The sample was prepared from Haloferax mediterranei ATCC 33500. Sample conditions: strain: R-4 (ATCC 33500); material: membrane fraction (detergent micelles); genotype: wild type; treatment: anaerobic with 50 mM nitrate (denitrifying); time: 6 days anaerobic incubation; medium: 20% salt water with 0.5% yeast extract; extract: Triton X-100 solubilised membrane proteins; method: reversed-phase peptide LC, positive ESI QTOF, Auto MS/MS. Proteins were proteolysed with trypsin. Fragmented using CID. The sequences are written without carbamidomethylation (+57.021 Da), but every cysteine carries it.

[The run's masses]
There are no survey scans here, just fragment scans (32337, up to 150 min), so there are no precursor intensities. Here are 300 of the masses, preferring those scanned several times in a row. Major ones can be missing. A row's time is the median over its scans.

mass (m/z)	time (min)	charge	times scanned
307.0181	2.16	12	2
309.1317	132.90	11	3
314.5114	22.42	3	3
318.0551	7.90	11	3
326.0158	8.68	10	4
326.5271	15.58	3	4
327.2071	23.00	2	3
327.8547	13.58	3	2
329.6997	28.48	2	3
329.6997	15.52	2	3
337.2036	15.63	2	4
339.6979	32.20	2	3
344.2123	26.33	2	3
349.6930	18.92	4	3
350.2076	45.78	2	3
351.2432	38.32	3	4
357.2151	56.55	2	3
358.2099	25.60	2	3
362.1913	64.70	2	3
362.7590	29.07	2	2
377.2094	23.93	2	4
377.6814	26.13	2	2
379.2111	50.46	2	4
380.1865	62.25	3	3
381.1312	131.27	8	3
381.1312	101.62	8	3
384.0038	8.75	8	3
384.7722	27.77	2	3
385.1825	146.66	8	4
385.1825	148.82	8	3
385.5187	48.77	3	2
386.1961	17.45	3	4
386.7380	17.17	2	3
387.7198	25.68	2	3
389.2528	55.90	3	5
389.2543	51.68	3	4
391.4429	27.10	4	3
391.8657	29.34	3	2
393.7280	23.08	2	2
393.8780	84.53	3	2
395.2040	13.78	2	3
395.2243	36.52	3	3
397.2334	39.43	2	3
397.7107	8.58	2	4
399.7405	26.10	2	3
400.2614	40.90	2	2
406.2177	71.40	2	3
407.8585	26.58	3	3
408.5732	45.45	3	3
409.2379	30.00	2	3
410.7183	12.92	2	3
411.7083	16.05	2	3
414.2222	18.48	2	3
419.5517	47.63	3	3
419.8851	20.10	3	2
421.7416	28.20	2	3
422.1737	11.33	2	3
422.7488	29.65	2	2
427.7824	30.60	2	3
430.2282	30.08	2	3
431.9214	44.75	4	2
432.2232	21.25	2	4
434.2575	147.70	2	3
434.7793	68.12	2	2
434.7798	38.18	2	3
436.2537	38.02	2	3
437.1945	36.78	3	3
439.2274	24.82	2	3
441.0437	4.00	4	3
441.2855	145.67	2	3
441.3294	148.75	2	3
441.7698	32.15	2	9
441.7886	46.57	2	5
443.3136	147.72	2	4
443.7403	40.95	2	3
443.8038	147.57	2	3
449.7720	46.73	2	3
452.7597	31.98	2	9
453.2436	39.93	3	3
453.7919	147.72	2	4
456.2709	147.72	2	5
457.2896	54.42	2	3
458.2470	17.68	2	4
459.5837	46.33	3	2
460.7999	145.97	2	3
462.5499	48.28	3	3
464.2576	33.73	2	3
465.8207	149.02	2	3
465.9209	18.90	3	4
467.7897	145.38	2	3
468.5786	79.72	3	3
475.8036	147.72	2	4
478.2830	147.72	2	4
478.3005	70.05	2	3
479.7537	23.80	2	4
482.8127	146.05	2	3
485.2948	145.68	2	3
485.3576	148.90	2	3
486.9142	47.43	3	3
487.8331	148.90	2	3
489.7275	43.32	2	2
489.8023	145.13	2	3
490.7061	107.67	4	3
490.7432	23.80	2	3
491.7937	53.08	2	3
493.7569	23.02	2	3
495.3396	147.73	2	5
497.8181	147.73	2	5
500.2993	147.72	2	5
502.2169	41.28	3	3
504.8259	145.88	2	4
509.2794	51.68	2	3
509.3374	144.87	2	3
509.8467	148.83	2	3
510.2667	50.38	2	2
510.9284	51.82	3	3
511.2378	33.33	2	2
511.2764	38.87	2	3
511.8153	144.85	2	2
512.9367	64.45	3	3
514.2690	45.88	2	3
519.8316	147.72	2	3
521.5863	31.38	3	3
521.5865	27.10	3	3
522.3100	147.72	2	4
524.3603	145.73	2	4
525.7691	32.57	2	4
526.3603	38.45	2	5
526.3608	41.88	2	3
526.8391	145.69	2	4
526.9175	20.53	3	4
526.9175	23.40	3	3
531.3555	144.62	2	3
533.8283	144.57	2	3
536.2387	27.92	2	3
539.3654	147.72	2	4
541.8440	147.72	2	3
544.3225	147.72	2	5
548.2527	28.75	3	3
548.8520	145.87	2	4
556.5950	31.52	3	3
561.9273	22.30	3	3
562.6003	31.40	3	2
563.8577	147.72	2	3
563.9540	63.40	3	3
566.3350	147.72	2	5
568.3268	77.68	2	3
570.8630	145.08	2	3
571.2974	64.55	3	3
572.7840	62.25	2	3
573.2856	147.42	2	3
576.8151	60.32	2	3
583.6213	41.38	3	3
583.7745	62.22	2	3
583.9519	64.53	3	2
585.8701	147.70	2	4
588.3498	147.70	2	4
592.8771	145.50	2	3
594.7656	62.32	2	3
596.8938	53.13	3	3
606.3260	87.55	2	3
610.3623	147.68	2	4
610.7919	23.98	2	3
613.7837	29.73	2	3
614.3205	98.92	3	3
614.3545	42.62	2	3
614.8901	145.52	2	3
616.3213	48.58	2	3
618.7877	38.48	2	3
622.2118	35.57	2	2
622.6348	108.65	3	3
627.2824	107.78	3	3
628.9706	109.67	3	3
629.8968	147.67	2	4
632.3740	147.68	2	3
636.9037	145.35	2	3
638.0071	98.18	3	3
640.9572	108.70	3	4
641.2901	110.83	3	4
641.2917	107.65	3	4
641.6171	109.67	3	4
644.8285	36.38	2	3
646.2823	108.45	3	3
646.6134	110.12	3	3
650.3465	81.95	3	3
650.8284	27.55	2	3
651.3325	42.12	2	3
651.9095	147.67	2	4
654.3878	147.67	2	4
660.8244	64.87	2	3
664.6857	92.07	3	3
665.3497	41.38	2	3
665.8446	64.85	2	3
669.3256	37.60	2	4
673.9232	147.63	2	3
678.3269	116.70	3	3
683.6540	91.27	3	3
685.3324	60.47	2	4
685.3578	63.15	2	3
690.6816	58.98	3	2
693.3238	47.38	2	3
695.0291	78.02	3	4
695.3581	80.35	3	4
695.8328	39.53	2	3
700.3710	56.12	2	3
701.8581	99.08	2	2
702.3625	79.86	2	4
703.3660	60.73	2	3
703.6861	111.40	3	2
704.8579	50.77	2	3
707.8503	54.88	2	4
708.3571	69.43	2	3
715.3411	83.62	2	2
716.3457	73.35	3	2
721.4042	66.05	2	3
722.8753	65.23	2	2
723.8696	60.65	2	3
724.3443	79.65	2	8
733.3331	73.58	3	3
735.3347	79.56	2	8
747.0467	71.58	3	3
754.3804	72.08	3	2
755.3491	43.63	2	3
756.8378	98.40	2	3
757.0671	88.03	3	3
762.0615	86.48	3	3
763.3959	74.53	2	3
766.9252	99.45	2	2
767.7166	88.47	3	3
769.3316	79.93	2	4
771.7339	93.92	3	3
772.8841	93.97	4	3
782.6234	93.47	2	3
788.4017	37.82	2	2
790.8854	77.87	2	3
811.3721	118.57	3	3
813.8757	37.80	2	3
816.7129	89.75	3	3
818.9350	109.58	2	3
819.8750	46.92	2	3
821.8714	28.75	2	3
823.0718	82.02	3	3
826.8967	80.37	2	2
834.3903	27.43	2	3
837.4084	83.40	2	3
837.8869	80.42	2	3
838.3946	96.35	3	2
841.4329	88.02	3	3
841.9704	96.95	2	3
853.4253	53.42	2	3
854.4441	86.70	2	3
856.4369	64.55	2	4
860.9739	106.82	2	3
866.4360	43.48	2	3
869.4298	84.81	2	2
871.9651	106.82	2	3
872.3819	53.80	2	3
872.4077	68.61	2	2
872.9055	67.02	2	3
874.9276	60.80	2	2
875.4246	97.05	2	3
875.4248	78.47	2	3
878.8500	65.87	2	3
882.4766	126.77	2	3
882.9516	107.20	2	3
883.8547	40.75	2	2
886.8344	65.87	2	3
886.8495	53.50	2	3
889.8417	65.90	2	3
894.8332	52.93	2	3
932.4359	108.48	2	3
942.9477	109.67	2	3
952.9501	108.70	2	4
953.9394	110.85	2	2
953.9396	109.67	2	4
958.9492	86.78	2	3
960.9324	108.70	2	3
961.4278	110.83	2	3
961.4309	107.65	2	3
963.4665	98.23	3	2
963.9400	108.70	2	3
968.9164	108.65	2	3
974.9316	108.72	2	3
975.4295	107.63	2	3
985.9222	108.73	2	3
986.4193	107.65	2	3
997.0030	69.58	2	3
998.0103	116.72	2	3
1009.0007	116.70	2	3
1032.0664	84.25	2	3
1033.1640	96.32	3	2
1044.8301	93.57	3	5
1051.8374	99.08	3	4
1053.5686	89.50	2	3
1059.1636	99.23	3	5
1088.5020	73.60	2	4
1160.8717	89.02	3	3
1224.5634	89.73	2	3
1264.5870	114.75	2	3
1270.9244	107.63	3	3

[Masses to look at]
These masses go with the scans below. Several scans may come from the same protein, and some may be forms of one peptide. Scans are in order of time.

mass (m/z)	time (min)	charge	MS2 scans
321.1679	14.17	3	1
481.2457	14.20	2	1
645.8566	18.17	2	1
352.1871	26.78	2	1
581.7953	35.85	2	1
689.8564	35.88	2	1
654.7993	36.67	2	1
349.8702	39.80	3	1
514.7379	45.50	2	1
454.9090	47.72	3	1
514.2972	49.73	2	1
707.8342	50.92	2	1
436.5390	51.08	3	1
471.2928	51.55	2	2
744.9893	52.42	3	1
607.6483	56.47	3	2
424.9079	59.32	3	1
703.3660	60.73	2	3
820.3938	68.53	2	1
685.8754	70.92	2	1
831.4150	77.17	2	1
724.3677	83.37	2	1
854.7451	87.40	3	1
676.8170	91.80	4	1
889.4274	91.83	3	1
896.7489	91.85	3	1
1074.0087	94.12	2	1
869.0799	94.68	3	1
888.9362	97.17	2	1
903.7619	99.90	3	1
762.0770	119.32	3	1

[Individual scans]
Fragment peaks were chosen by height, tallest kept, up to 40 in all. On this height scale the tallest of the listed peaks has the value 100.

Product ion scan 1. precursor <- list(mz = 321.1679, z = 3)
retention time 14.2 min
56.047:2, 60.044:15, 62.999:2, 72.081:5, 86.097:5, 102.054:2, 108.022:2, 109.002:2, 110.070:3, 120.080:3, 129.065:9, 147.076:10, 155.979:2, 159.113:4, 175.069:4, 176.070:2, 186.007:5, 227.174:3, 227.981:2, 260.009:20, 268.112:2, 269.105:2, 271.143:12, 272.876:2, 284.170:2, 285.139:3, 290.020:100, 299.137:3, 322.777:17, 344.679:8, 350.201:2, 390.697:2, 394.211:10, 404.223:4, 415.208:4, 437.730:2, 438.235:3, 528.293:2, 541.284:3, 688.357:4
Likeliest peptide: SSVFHGTAR
Conf.: very strong
Not ruled out: none
Fragment matches:
ion	m/z
a1	60.044
immonium V	72.081
immonium H	110.070
immonium F	120.080
a2	147.076
b2	175.069
y5++	271.143
b6-H2O++	299.137
y6++	344.679
y7++	394.211
y4	404.223
y8++	437.730
y5	541.284
y6	688.357

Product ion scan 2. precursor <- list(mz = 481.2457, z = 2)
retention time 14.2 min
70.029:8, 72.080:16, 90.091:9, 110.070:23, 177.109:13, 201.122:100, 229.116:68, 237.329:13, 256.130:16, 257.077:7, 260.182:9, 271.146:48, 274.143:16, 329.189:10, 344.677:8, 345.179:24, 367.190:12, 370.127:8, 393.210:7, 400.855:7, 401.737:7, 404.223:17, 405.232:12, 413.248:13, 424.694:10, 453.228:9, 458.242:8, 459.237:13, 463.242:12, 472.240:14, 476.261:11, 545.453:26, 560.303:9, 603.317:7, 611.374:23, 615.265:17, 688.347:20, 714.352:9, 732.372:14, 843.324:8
The same neutral mass as scan 1, in a different charge state and at about the same time. The peaks in common include scan 1's y4, y5++, y6 and y6++.
Likeliest peptide: SSVFHGTAR
Conf.: strong
Not ruled out: none
Fragment matches:
ion	m/z
immonium V	72.080
immonium H	110.070
b3-H2O	256.130
y5++	271.146
y3-H2O	329.189
y6++	344.677
y4	404.223
prec-H2O++	472.240
y6	688.347

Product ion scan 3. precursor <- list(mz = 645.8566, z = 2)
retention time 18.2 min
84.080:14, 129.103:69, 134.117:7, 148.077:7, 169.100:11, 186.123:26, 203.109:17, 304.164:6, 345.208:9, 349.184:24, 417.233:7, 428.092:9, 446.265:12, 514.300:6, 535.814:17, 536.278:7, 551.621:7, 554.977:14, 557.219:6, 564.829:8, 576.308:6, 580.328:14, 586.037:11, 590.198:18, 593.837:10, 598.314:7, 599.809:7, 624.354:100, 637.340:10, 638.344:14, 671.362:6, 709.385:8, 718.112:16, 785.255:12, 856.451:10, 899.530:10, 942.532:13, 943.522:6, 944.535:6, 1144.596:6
Likeliest peptide: YGKPVK(+43.01)ETPTK
Conf.: strong
Not ruled out: none
Fragment matches:
ion	m/z
immonium K-NH3	84.080
y1-H2O	129.103
y3	345.208
b3	349.184
y4	446.265
y9++	535.814
prec-NH3++	637.340
y8	942.532
b10	1144.596

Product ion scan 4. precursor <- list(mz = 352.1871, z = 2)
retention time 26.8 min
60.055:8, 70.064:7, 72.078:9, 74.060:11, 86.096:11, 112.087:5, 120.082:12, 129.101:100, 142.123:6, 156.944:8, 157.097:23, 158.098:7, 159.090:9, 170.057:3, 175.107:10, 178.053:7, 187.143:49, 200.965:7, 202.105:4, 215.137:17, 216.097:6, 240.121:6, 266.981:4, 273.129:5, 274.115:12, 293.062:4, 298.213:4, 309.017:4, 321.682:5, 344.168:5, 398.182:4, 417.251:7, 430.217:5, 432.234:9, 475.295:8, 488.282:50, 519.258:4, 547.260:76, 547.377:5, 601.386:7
Likeliest peptide: not identified

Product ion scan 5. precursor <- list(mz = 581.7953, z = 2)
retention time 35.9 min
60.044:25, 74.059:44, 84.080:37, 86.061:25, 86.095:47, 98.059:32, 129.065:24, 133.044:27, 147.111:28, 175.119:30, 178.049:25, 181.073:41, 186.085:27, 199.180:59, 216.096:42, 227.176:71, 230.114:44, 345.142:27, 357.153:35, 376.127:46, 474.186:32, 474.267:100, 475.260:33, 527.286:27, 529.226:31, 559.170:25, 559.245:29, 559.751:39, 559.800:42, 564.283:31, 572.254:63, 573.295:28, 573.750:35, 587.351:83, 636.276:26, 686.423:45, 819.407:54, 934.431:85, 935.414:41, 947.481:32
Likeliest peptide: TNCTVIAVER
Conf.: very strong
Not ruled out: none
Fragment matches:
ion	m/z
a1	74.059
immonium L/I	86.095
immonium C(cam)	133.044
y1	175.119
b2	216.096
b3	376.127
y4	474.267
y5	587.351
y6	686.423

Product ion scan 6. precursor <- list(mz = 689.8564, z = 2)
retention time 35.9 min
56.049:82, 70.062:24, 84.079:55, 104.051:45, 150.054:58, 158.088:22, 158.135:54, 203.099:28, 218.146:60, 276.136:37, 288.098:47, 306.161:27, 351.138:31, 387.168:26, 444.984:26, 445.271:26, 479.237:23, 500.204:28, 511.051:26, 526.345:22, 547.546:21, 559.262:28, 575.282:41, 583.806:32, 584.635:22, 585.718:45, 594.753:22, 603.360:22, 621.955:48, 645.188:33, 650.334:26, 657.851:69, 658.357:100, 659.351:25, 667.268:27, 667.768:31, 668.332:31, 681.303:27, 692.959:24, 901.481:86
Likeliest peptide: TTM(+15.99)KPLMDNIAK
Conf.: moderate
Not ruled out: TTMKPLM(+15.99)DNIAK, very weak
Positional isomers that this scan does not fully resolve.
Fragment matches (best match):
ion	m/z
immonium P	70.062
immonium K-NH3	84.079
immonium M	104.051
b2	203.099
y2	218.146
y4	445.271
b5	575.282
prec-CH4SO++	657.851
prec-CH4SO++ isotope	658.357
y8	901.481

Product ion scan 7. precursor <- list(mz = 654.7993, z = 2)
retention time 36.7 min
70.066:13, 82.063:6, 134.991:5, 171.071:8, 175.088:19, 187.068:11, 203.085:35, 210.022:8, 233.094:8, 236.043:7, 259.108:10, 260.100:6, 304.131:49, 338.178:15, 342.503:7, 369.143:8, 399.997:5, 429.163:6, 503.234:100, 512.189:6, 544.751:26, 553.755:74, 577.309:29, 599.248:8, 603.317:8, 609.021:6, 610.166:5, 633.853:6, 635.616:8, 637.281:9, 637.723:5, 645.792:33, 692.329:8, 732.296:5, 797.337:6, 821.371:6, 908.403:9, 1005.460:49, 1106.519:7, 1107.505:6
Likeliest peptide: AMTPSEDPAAYR
Conf.: very strong
Not ruled out: none
Fragment matches:
ion	m/z
immonium P	70.066
a2	175.088
b2	203.085
MT internal	233.094
b3	304.131
y2	338.178
PSED internal	429.163
y9++	503.234
y10-H2O++	544.751
y10++	553.755
y5	577.309
b6-H2O	599.248
prec-H2O++	645.792
y6	692.329
b7	732.296
y7	821.371
y8	908.403
y9	1005.460
y10	1106.519

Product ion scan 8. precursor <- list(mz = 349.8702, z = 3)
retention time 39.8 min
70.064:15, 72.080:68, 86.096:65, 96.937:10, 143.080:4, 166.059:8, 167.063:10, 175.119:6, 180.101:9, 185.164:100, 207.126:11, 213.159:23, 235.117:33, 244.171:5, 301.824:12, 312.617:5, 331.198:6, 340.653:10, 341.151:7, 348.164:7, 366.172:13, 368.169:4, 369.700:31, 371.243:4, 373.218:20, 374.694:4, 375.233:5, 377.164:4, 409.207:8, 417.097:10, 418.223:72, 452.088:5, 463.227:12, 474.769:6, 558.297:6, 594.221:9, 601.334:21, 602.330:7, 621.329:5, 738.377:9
Likeliest peptide: VLPHLDPTR
Conf.: very strong
Not ruled out: none
Fragment matches:
ion	m/z
immonium P	70.064
immonium V	72.080
immonium L/I	86.096
y1	175.119
a2	185.164
PH-CO internal	207.126
b2	213.159
PH internal	235.117
y6++	369.700
y3	373.218
y7++	418.223
PHLD internal	463.227
y8++	474.769
y5	601.334
y6	738.377

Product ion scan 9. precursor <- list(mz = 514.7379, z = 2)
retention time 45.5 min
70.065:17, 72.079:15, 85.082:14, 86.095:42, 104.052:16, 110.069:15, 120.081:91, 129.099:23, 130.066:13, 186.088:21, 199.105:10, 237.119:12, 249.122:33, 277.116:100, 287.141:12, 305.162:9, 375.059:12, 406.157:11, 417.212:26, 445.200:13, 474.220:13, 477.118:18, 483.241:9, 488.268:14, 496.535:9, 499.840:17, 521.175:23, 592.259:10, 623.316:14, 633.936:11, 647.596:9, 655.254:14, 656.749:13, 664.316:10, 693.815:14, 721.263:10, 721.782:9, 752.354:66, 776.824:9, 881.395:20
Likeliest peptide: FEEDVSFR
Conf.: strong
Not ruled out: none
Fragment matches:
ion	m/z
immonium V	72.079
immonium F	120.081
a2	249.122
b2	277.116
y2-NH3	305.162
b3	406.157
y5	623.316
y6	752.354
y7	881.395

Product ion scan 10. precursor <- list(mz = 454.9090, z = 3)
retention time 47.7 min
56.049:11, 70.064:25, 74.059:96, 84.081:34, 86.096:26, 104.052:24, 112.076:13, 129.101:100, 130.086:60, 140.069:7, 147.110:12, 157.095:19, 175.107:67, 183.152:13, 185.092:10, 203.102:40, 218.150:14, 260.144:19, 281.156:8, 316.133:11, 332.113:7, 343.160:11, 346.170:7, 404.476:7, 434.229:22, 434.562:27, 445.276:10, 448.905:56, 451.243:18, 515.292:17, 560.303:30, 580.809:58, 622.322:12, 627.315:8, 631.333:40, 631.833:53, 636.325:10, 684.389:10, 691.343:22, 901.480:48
Likeliest peptide: TTMKPLMDNIAK
Conf.: very strong
Not ruled out: none
Fragment matches:
ion	m/z
immonium P	70.064
y1++	74.059
immonium K-NH3	84.081
immonium L/I	86.096
immonium M	104.052
y1-H2O	129.101
y1-NH3	130.086
y1	147.110
a2	175.107
b2-H2O	185.092
b2	203.102
y2	218.150
MK internal	260.144
b3-H2O	316.133
DNI internal	343.160
y6++	346.170
y4	445.276
prec-H2O+++	448.905
y8++	451.243
y9++	515.292
y5	560.303
y10++	580.809
y11-H2O++	622.322
y11++	631.333
y11++ isotope	631.833
y6	691.343
y8	901.480

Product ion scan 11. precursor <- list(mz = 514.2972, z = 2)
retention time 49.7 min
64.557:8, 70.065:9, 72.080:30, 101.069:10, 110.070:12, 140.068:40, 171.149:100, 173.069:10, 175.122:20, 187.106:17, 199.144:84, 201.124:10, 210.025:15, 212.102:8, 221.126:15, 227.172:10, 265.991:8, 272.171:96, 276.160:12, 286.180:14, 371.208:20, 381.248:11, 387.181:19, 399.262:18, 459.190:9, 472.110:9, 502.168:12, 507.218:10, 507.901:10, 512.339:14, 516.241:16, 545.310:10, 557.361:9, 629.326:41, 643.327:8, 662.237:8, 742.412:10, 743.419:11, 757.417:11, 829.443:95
Likeliest peptide: VVSLIEDPR
Conf.: strong
Not ruled out: none
Fragment matches:
ion	m/z
immonium P	70.065
immonium V	72.080
a2	171.149
y1	175.122
b2	199.144
SL internal	201.124
y2	272.171
b3	286.180
b4-H2O	381.248
b4	399.262
b5	512.339
y4	516.241
y5	629.326
y6	742.412
y7	829.443

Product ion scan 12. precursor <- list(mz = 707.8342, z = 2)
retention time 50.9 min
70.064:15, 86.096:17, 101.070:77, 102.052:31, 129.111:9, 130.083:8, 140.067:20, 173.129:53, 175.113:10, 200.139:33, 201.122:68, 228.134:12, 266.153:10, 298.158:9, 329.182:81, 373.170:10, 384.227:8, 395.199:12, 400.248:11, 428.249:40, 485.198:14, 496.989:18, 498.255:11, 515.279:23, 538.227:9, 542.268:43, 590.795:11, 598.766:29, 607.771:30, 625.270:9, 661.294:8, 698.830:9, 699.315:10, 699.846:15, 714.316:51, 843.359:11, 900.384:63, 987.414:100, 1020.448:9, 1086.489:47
Likeliest peptide: SLQVSGEGDFGYR
Conf.: very strong
Not ruled out: none
Fragment matches:
ion	m/z
immonium L/I	86.096
immonium Q	101.070
immonium R	129.111
a2	173.129
QV-CO internal	200.139
b2	201.122
QV internal	228.134
b3	329.182
VSGE internal	373.170
y3	395.199
b4	428.249
y9-H2O++	485.198
b5-NH3	498.255
b5	515.279
y4	542.268
y11-H2O++	598.766
y11++	607.771
prec-H2O++	698.830
prec-NH3++	699.315
y6	714.316
y7	843.359
y8	900.384
y9	987.414
b10	1020.448
y10	1086.489

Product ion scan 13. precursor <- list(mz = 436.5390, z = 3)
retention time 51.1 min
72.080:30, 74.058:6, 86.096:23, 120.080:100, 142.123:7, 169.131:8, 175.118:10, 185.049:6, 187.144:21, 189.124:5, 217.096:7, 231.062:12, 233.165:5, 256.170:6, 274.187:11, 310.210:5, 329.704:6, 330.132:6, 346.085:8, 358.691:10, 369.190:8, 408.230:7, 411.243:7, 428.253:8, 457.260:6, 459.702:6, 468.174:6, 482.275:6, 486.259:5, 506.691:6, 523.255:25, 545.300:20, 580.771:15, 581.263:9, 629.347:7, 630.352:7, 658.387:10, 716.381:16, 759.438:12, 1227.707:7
Likeliest peptide: FDDDVSFAHVR
Conf.: very strong
Not ruled out: none
Fragment matches:
ion	m/z
immonium V	72.080
immonium F	120.080
y1	175.118
DD internal	231.062
y2	274.187
DDD internal	346.085
y6++	358.691
y7++	408.230
y3	411.243
y4	482.275
y9++	523.255
y10++	580.771
y5	629.347
y6	716.381

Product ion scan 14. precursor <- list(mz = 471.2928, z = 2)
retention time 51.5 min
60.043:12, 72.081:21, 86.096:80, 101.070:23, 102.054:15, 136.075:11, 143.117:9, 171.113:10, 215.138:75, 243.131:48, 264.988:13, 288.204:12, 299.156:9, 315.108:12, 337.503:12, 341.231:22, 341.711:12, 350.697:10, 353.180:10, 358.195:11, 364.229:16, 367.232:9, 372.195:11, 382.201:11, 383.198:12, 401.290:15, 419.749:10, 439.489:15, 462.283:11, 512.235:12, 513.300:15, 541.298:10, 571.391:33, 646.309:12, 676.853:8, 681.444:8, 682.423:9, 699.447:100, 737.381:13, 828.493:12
Likeliest peptide: LEQGLILR
Conf.: very strong
Not ruled out: none
Fragment matches:
ion	m/z
immonium L/I	86.096
immonium Q	101.070
immonium E	102.054
GL-CO internal	143.117
GL internal	171.113
a2	215.138
b2	243.131
y2	288.204
y6-NH3++	341.711
b3-H2O	353.180
y3	401.290
prec-H2O++	462.283
a5	513.300
b5	541.298
y5	571.391
y6-NH3	682.423
y6	699.447
y7	828.493

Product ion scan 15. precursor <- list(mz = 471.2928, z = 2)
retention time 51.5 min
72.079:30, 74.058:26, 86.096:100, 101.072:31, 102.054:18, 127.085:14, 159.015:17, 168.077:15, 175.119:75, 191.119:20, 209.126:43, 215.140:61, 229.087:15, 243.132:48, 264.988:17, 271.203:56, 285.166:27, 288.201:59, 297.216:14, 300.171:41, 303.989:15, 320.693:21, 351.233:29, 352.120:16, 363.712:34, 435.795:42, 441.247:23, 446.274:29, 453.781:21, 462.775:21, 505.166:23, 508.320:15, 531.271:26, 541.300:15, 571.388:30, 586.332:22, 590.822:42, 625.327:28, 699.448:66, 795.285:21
Same precursor as scan 14 and at about the same time. Shared peaks include scan 14's b2, b5, y2, y5 and y6.
Likeliest peptide: LEQGLILR
Conf.: very strong
Not ruled out: none
Fragment matches:
ion	m/z
immonium L/I	86.096
immonium E	102.054
y1	175.119
a2	215.140
b2	243.132
y2	288.201
prec-NH3++	462.775
b5	541.300
y5	571.388
y6	699.448

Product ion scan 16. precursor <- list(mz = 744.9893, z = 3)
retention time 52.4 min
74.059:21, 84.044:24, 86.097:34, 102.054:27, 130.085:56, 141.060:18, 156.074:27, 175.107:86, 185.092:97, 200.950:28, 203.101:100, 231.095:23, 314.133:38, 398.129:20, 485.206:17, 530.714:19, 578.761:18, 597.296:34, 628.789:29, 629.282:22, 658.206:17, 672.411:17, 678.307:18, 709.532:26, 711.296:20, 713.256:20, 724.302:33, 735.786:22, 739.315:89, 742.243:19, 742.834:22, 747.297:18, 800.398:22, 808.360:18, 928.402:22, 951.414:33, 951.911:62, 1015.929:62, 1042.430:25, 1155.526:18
Likeliest peptide: no confident match

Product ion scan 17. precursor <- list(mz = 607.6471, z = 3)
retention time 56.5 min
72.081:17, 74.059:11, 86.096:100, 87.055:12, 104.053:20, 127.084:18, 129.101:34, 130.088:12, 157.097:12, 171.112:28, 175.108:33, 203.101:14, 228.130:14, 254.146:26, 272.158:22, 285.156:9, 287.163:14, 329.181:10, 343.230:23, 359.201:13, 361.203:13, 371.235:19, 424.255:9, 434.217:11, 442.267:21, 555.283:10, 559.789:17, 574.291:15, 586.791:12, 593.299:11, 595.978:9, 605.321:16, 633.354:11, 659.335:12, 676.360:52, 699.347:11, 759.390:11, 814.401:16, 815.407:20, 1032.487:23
Likeliest peptide: TTMKPLMDNIAK(+43.01)ETGK
Conf.: weak
Not ruled out: none
Fragment matches:
ion	m/z
y1++	74.059
immonium L/I	86.096
immonium N	87.055
immonium M	104.053
y1-H2O	129.101
y1-NH3	130.088
a2	175.108
b2	203.101
y3-H2O	287.163
y4	434.217
y5	605.321
y6-NH3	659.335
y6	676.360
b9	1032.487

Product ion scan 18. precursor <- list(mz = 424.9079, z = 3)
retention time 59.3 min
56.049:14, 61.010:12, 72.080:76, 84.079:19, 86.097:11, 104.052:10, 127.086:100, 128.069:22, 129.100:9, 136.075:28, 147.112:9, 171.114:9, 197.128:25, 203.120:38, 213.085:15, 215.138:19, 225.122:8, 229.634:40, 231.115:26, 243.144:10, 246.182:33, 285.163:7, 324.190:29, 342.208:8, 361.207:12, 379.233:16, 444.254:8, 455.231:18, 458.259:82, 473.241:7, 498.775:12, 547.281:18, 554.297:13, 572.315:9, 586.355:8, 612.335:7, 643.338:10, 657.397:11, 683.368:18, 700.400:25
Likeliest peptide: MVELGLVNRGGK
Conf.: very weak
Not ruled out: none
Fragment matches:
ion	m/z
immonium V	72.080
immonium K-NH3	84.079
immonium L/I	86.097
immonium M	104.052
y1	147.112
a2	203.120
b2	231.115
y3-H2O	243.144
b4-H2O	455.231
b4	473.241
b6	643.338

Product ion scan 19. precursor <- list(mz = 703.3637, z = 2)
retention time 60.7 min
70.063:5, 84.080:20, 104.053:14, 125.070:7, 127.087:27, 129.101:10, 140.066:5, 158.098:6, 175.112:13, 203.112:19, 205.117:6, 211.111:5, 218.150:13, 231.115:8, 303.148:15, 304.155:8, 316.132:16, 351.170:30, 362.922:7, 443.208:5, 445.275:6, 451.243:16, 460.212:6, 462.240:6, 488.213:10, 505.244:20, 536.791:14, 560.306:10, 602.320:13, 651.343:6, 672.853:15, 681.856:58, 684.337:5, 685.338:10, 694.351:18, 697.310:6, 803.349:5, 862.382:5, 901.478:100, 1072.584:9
Against scan 10, the neutral mass is about 43.01 Da heavier. The peaks in common include scan 10's y2, y4, y5, y8 and y8++. Shifted by that mass, divided by the ion's charge: scan 10's y9++ to 536.791, y10++ to 602.320.
Likeliest peptide: TTMK(+43.01)PLMDNIAK
Conf.: strong
Not ruled out: none
Fragment matches:
ion	m/z
immonium P	70.063
immonium K-NH3	84.080
immonium M	104.053
y1-H2O	129.101
y2	218.150
MK(+43.01) internal	303.148
b3-H2O	316.132
y4	445.275
y8++	451.243
b4-NH3	488.213
b4	505.244
y9++	536.791
y5	560.306
y10++	602.320
PLMDNI internal	684.337
prec-H2O++	694.351
y8	901.478
y9	1072.584

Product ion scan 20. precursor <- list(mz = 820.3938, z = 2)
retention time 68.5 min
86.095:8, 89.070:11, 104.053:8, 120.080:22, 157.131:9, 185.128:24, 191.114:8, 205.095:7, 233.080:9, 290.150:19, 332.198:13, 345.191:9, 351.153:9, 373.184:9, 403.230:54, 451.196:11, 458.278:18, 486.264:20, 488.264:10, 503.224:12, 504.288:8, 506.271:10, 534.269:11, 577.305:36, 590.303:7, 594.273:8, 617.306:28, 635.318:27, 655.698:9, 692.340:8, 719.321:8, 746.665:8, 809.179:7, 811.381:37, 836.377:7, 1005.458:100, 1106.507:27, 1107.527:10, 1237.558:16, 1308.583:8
Relative to scan 7, the neutral mass is about 331.19 Da heavier. Shared peaks include scan 7's y5, y6, y9 and y10. Shifted by that mass: scan 7's b2 to 534.269 (b5 here), b3 to 635.318 (b6 here).
Likeliest peptide: LAFAMTPSEDPAAYR
Conf.: very strong
Not ruled out: none
Fragment matches:
ion	m/z
immonium L/I	86.095
immonium M	104.053
immonium F	120.080
a2	157.131
b2	185.128
AFA internal	290.150
b3	332.198
b4	403.230
FAMT internal	451.196
b5	534.269
y5	577.305
b6-H2O	617.306
b6	635.318
y6	692.340
y13-H2O++	719.321
prec-H2O++	811.381
y9	1005.458
y10	1106.507
y11	1237.558
y12	1308.583

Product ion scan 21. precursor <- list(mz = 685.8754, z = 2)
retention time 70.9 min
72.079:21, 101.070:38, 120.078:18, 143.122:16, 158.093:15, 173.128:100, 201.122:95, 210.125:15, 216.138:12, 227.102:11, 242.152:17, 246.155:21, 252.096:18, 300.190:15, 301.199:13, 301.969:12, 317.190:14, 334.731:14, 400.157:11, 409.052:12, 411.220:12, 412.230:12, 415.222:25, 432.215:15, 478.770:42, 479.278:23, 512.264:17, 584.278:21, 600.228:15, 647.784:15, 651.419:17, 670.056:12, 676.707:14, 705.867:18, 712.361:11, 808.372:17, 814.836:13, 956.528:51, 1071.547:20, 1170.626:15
Likeliest peptide: TVVDPGMLQLAAR
Conf.: very strong
Not ruled out: none
Fragment matches:
ion	m/z
immonium V	72.079
immonium Q	101.070
y1-NH3	158.093
a2	173.128
b2	201.122
y2	246.155
b3	300.190
y3	317.190
VVDP internal	411.220
b4	415.222
y9++	478.770
b5	512.264
y9	956.528
y10	1071.547
y11	1170.626

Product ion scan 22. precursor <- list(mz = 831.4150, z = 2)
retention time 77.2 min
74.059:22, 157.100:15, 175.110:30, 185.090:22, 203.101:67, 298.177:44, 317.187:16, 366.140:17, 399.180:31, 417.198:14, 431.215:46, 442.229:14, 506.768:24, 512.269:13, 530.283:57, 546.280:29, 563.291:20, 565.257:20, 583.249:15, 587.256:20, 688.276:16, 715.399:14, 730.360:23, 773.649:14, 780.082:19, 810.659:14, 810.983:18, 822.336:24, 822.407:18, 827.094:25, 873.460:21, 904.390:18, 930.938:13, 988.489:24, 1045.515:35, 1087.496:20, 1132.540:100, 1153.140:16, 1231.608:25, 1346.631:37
Likeliest peptide: TTLDVSGDDIVEELR
Conf.: very strong
Not ruled out: none
Fragment matches:
ion	m/z
a1	74.059
a2	175.110
b2-H2O	185.090
b2	203.101
b3-H2O	298.177
b4	431.215
b5-H2O	512.269
b5	530.283
y4	546.280
y13++	730.360
prec-H2O++	822.407
y7	873.460
b9	904.390
y8	988.489
y9	1045.515
y10	1132.540
y11	1231.608
y12	1346.631

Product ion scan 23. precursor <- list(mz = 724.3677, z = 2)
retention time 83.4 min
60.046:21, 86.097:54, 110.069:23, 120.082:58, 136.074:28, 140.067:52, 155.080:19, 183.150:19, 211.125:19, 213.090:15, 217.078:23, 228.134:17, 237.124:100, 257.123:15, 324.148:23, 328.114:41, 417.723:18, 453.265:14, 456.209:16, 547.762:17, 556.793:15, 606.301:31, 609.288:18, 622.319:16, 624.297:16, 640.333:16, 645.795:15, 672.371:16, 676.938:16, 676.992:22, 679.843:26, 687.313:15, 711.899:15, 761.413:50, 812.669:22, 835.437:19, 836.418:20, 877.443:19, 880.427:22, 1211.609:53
Likeliest peptide: ESELLDPDKLAFA
Conf.: very weak
Not ruled out: none
Fragment matches:
ion	m/z
immonium L/I	86.097
immonium F	120.082
b2	217.078
y2	237.124
b3-H2O	328.114
b11++	606.301
b12++	679.843
b6	687.313
y7	761.413
b11	1211.609

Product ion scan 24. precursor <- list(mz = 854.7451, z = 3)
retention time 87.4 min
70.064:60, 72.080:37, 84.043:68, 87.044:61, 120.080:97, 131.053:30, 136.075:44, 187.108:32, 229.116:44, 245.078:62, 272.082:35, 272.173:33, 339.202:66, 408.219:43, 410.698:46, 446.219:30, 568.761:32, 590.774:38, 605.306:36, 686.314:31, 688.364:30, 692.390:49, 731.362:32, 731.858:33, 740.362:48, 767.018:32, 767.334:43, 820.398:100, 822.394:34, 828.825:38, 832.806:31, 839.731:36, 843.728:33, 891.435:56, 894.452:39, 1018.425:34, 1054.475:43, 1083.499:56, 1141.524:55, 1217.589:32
Likeliest peptide: ETGKEVEYFPLQSYASQVEAMR
Conf.: strong
Not ruled out: none
Fragment matches:
ion	m/z
immonium P	70.064
immonium V	72.080
immonium E-H2O	84.043
immonium F	120.080
immonium Y	136.075
EV internal	229.116
PLQ internal	339.202
y7++	410.698
y8++	446.219
b10++	590.774
y5	605.306
y13-H2O++	731.362
y13-NH3++	731.858
y13++	740.362
y7	820.398
y8	891.435
y9	1054.475
b9	1083.499
y10	1141.524

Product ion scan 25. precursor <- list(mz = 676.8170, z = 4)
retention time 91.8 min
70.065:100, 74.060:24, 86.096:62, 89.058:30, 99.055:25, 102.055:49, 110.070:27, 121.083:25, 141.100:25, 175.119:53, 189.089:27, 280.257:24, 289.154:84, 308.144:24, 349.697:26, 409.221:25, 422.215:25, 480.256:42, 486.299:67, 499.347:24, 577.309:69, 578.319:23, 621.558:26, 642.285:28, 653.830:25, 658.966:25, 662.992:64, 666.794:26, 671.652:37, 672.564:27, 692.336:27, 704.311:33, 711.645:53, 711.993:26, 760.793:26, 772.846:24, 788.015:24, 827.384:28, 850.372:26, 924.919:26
Likeliest peptide: ESELLDPDKLAFAMTPSEDPAAYR, carrying a potassium ion in place of a proton (+37.956 Da) at an undetermined site
Conf.: weak
Not ruled out: none
Fragment matches:
ion	m/z
immonium P	70.065
immonium T	74.060
immonium L/I	86.096
a1	102.055
y1	175.119
a2	189.089
y5++	289.154
y3	409.221
y4	480.256
y5	577.309
prec-NH3++++	672.564
y6	692.336
y19+++	711.645
b15++	850.372

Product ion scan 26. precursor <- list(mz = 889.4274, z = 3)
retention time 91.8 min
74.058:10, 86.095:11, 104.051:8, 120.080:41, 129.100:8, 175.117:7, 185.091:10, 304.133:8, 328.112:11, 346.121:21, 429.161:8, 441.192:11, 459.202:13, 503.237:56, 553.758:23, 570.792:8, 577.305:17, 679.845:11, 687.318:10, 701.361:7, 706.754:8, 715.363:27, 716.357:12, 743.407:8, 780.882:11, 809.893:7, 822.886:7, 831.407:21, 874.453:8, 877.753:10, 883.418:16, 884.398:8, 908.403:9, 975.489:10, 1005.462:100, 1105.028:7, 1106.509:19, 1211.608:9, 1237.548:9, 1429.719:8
Compared with scan 20, the neutral mass is about 1026.49 Da heavier. Recurring here: that scan's y5, y9, y10 and y11. Shifted by that mass: that scan's b2 to 1211.608 (b11 here), b4 to 1429.719 (b13 here).
Likeliest peptide: ESELLDPDKLAFAMTPSEDPAAYR
Conf.: very strong
Not ruled out: none
Fragment matches:
ion	m/z
immonium L/I	86.095
immonium M	104.051
immonium F	120.080
y1	175.117
PS internal	185.091
AMT internal	304.133
b3-H2O	328.112
b3	346.121
PSED internal	429.161
b4-H2O	441.192
y9++	503.237
y10++	553.758
b10++	570.792
y5	577.305
b12++	679.845
b6	687.318
b13++	715.363
b14++	780.882
b15-NH3++	822.886
b15++	831.407
prec-H2O+++	883.418
y8	908.403
y9	1005.462
y10	1106.509
b11	1211.608
y11	1237.548
b13	1429.719

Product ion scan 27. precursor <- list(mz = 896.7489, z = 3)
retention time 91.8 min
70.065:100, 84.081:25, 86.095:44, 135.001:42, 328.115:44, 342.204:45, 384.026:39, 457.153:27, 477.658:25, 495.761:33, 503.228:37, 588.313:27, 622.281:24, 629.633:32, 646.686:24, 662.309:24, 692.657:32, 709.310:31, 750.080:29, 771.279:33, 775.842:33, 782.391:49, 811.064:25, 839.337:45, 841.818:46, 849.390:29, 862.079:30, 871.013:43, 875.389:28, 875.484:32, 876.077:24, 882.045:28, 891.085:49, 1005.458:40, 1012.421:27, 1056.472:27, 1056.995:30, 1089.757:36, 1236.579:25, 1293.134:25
Likeliest peptide: unknown

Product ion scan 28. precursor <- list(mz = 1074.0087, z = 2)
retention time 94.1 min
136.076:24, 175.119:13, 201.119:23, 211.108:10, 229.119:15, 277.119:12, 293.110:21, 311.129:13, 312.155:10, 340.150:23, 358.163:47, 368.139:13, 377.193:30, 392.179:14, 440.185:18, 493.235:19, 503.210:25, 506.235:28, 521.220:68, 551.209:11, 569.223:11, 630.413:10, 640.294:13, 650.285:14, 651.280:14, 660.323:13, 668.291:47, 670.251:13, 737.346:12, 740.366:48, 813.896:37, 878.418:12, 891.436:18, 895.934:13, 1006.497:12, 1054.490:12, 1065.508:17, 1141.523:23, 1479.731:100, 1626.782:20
Against scan 24, the neutral mass is about 415.21 Da lighter. Shared peaks include scan 24's y8, y9, y10 and y13++. Moved by the same mass: scan 24's b9 to 668.291 (b5 here).
Likeliest peptide: EVEYFPLQSYASQVEAMR
Conf.: very strong
Not ruled out: none
Fragment matches:
ion	m/z
immonium Y	136.076
y1	175.119
b2-H2O	211.108
b2	229.119
EY internal	293.110
b3-H2O	340.150
b3	358.163
y3	377.193
VEY internal	392.179
b4-H2O	503.210
y4	506.235
b4	521.220
a5	640.294
b5-H2O	650.285
b5	668.291
y13++	740.366
y14++	813.896
b7	878.418
y8	891.436
b8	1006.497
y9	1054.490
prec-NH3++	1065.508
y10	1141.523
y13	1479.731
y14	1626.782

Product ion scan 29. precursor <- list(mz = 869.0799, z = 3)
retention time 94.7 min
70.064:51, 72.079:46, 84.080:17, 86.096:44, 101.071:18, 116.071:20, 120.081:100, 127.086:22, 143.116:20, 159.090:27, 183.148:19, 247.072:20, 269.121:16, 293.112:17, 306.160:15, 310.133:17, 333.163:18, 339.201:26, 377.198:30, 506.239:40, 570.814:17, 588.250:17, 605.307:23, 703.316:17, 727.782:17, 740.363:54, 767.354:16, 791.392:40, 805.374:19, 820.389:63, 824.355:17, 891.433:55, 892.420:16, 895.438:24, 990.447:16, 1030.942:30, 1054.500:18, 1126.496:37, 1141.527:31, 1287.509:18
Likeliest peptide: ETGK(+43.01)EVEYFPLQSYASQVEAMR
Conf.: very weak
Not ruled out: (+43.01)-ETGKEVEYFPLQSYASQVEAMR, very weak
Positional isomers that this scan does not fully resolve.
Fragment matches (best match):
ion	m/z
immonium P	70.064
immonium V	72.079
immonium L/I	86.096
immonium Q	101.071
immonium F	120.081
EY internal	293.112
y2	306.160
PLQ internal	339.201
y3	377.198
y4	506.239
y5	605.307
y13++	740.363
b13-H2O++	767.354
y14-NH3++	805.374
y7	820.389
y8	891.433
y15++	895.438
y9	1054.500
b9	1126.496
y10	1141.527

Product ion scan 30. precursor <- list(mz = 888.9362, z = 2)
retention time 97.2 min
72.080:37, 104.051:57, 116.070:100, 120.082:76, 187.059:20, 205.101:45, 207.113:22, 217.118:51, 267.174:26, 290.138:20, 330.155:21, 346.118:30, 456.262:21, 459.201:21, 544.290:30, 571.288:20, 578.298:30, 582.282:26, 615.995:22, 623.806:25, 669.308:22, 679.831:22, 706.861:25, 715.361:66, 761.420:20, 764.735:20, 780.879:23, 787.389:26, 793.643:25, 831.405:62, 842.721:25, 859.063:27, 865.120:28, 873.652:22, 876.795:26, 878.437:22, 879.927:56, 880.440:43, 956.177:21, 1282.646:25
Likeliest peptide: ESELLDPDKLAFAMTP
Conf.: very weak
Not ruled out: none
Fragment matches:
ion	m/z
immonium M	104.051
y1	116.070
immonium F	120.082
y2	217.118
b3	346.118
b4	459.201
b6-H2O	669.308
b13++	715.361
b14++	780.879
b15++	831.405
prec-H2O++	879.927

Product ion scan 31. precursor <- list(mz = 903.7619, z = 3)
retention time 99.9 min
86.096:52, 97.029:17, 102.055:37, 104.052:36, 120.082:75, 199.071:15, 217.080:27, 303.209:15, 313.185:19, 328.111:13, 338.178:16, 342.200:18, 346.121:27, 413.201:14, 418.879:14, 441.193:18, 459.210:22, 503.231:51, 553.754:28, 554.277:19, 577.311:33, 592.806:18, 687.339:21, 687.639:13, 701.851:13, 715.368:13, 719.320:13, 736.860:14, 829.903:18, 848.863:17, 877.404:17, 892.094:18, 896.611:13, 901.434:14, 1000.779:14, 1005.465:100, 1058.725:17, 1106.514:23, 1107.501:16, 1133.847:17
Likeliest peptide: ESELLDPDK(+43.01)LAFAMTPSEDPAAYR
Conf.: very weak
Not ruled out: none
Fragment matches:
ion	m/z
immonium L/I	86.096
a1	102.055
immonium M	104.052
immonium F	120.082
b2-H2O	199.071
b2	217.080
b3-H2O	328.111
y2	338.178
LLD internal	342.200
b3	346.121
b4-H2O	441.193
b4	459.210
y9++	503.231
y10++	553.754
b5-H2O	554.277
y5	577.311
PDK(+43.01)LAF internal	715.368
y13-H2O++	719.320
b13++	736.860
b16++	901.434
y9	1005.465
y10	1106.514

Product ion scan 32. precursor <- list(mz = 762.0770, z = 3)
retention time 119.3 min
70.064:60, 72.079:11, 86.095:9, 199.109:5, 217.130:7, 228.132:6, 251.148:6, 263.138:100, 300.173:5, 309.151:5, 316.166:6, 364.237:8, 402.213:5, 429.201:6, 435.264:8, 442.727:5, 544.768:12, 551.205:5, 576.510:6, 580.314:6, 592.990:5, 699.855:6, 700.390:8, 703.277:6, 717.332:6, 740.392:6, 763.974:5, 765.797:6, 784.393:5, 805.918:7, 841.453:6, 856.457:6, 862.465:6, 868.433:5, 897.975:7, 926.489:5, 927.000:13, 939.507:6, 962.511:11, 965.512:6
Likeliest peptide: LHIAGFSTGPTPFAVNLAGAVPF
Conf.: strong
Not ruled out: none
Fragment matches:
ion	m/z
immonium P	70.064
immonium V	72.079
immonium L/I	86.095
PT internal	199.109
NL internal	228.132
b2	251.148
y2	263.138
PFA internal	316.166
b3	364.237
b4	435.264
b9++	442.727
b16++	805.918
b17++	862.465
b18++	897.975
b19++	926.489

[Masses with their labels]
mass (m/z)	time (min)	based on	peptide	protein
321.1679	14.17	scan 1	SSVFHGTAR	Potassium channel domain-containing protein (I3R9D6)
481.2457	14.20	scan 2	SSVFHGTAR	Potassium channel domain-containing protein (I3R9D6)
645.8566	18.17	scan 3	YGKPVK(+43.01)ETPTK	phnD1
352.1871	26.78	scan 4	unknown	-
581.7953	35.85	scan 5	TNCTVIAVER	kchA
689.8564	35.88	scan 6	TTM(+15.99)KPLMDNIAK (site uncertain)	phnD1
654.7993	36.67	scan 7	AMTPSEDPAAYR	phnD1
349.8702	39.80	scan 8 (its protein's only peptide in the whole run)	VLPHLDPTR	ldcA (rests on one peptide)
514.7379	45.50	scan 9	FEEDVSFR	Potassium channel domain-containing protein (I3R9D6)
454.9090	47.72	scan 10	TTMKPLMDNIAK	phnD1
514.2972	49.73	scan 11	VVSLIEDPR	kchA
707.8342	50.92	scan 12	SLQVSGEGDFGYR	phnD1
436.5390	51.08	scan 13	FDDDVSFAHVR	Potassium channel domain-containing protein (I3R9D6)
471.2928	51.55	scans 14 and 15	LEQGLILR	Potassium channel domain-containing protein (I3R9D6)
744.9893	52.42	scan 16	unknown	-
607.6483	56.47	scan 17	TTMKPLMDNIAK(+43.01)ETGK (only a guess)	phnD1, if the peptide is right
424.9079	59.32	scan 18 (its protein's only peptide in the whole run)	MVELGLVNRGGK (only a guess)	Uncharacterized protein (I3R8V7), if the peptide is right (rests on one peptide)
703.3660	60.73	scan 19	TTMK(+43.01)PLMDNIAK	phnD1
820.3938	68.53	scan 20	LAFAMTPSEDPAAYR	phnD1
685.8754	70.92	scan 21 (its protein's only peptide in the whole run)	TVVDPGMLQLAAR	Uncharacterized protein (I3RA23) (rests on one peptide)
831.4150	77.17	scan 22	TTLDVSGDDIVEELR	Potassium channel domain-containing protein (I3R9D6)
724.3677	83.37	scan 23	ESELLDPDKLAFA (only a guess)	phnD1, if the peptide is right
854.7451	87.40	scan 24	ETGKEVEYFPLQSYASQVEAMR	phnD1
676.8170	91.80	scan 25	ESELLDPDKLAFAMTPSEDPAAYR with a potassium ion in place of a proton (+37.956 Da); the site is not settled (only a guess)	phnD1, if the peptide is right
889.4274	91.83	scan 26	ESELLDPDKLAFAMTPSEDPAAYR	phnD1
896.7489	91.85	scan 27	unknown	-
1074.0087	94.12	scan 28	EVEYFPLQSYASQVEAMR	phnD1
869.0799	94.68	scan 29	ETGK(+43.01)EVEYFPLQSYASQVEAMR (only a guess)	phnD1, if the peptide is right
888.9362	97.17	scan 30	ESELLDPDKLAFAMTP (only a guess)	phnD1, if the peptide is right
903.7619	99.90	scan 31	ESELLDPDK(+43.01)LAFAMTPSEDPAAYR (only a guess)	phnD1, if the peptide is right
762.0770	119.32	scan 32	LHIAGFSTGPTPFAVNLAGAVPF	phnD1

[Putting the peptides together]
- Scans 1, 2, 9, 13, 14, 15 and 22: 5 peptides of Potassium channel domain-containing protein (HFX_5008, I3R9D6). These scans cover residues 47-61, 114-121, 273-283, 411-418 and 480-488 of its 768 residues.
- Scans 3, 6, 7, 10, 12, 19, 20, 24, 26, 28 and 32: 9 peptides of Phosphonate ABC transporter, periplasmic phosphonate-binding protein (phnD1, I3R6I7). These scans cover residues 98-166 and 170-205 of its 383 residues. Scans 17, 23, 25, 29, 30 and 31 may belong here too.
- Scans 5 and 11: 2 peptides of Kef-type potassium channel protein (kchA, I3R3Q5). These scans cover residues 213-221 and 506-515 of its 552 residues.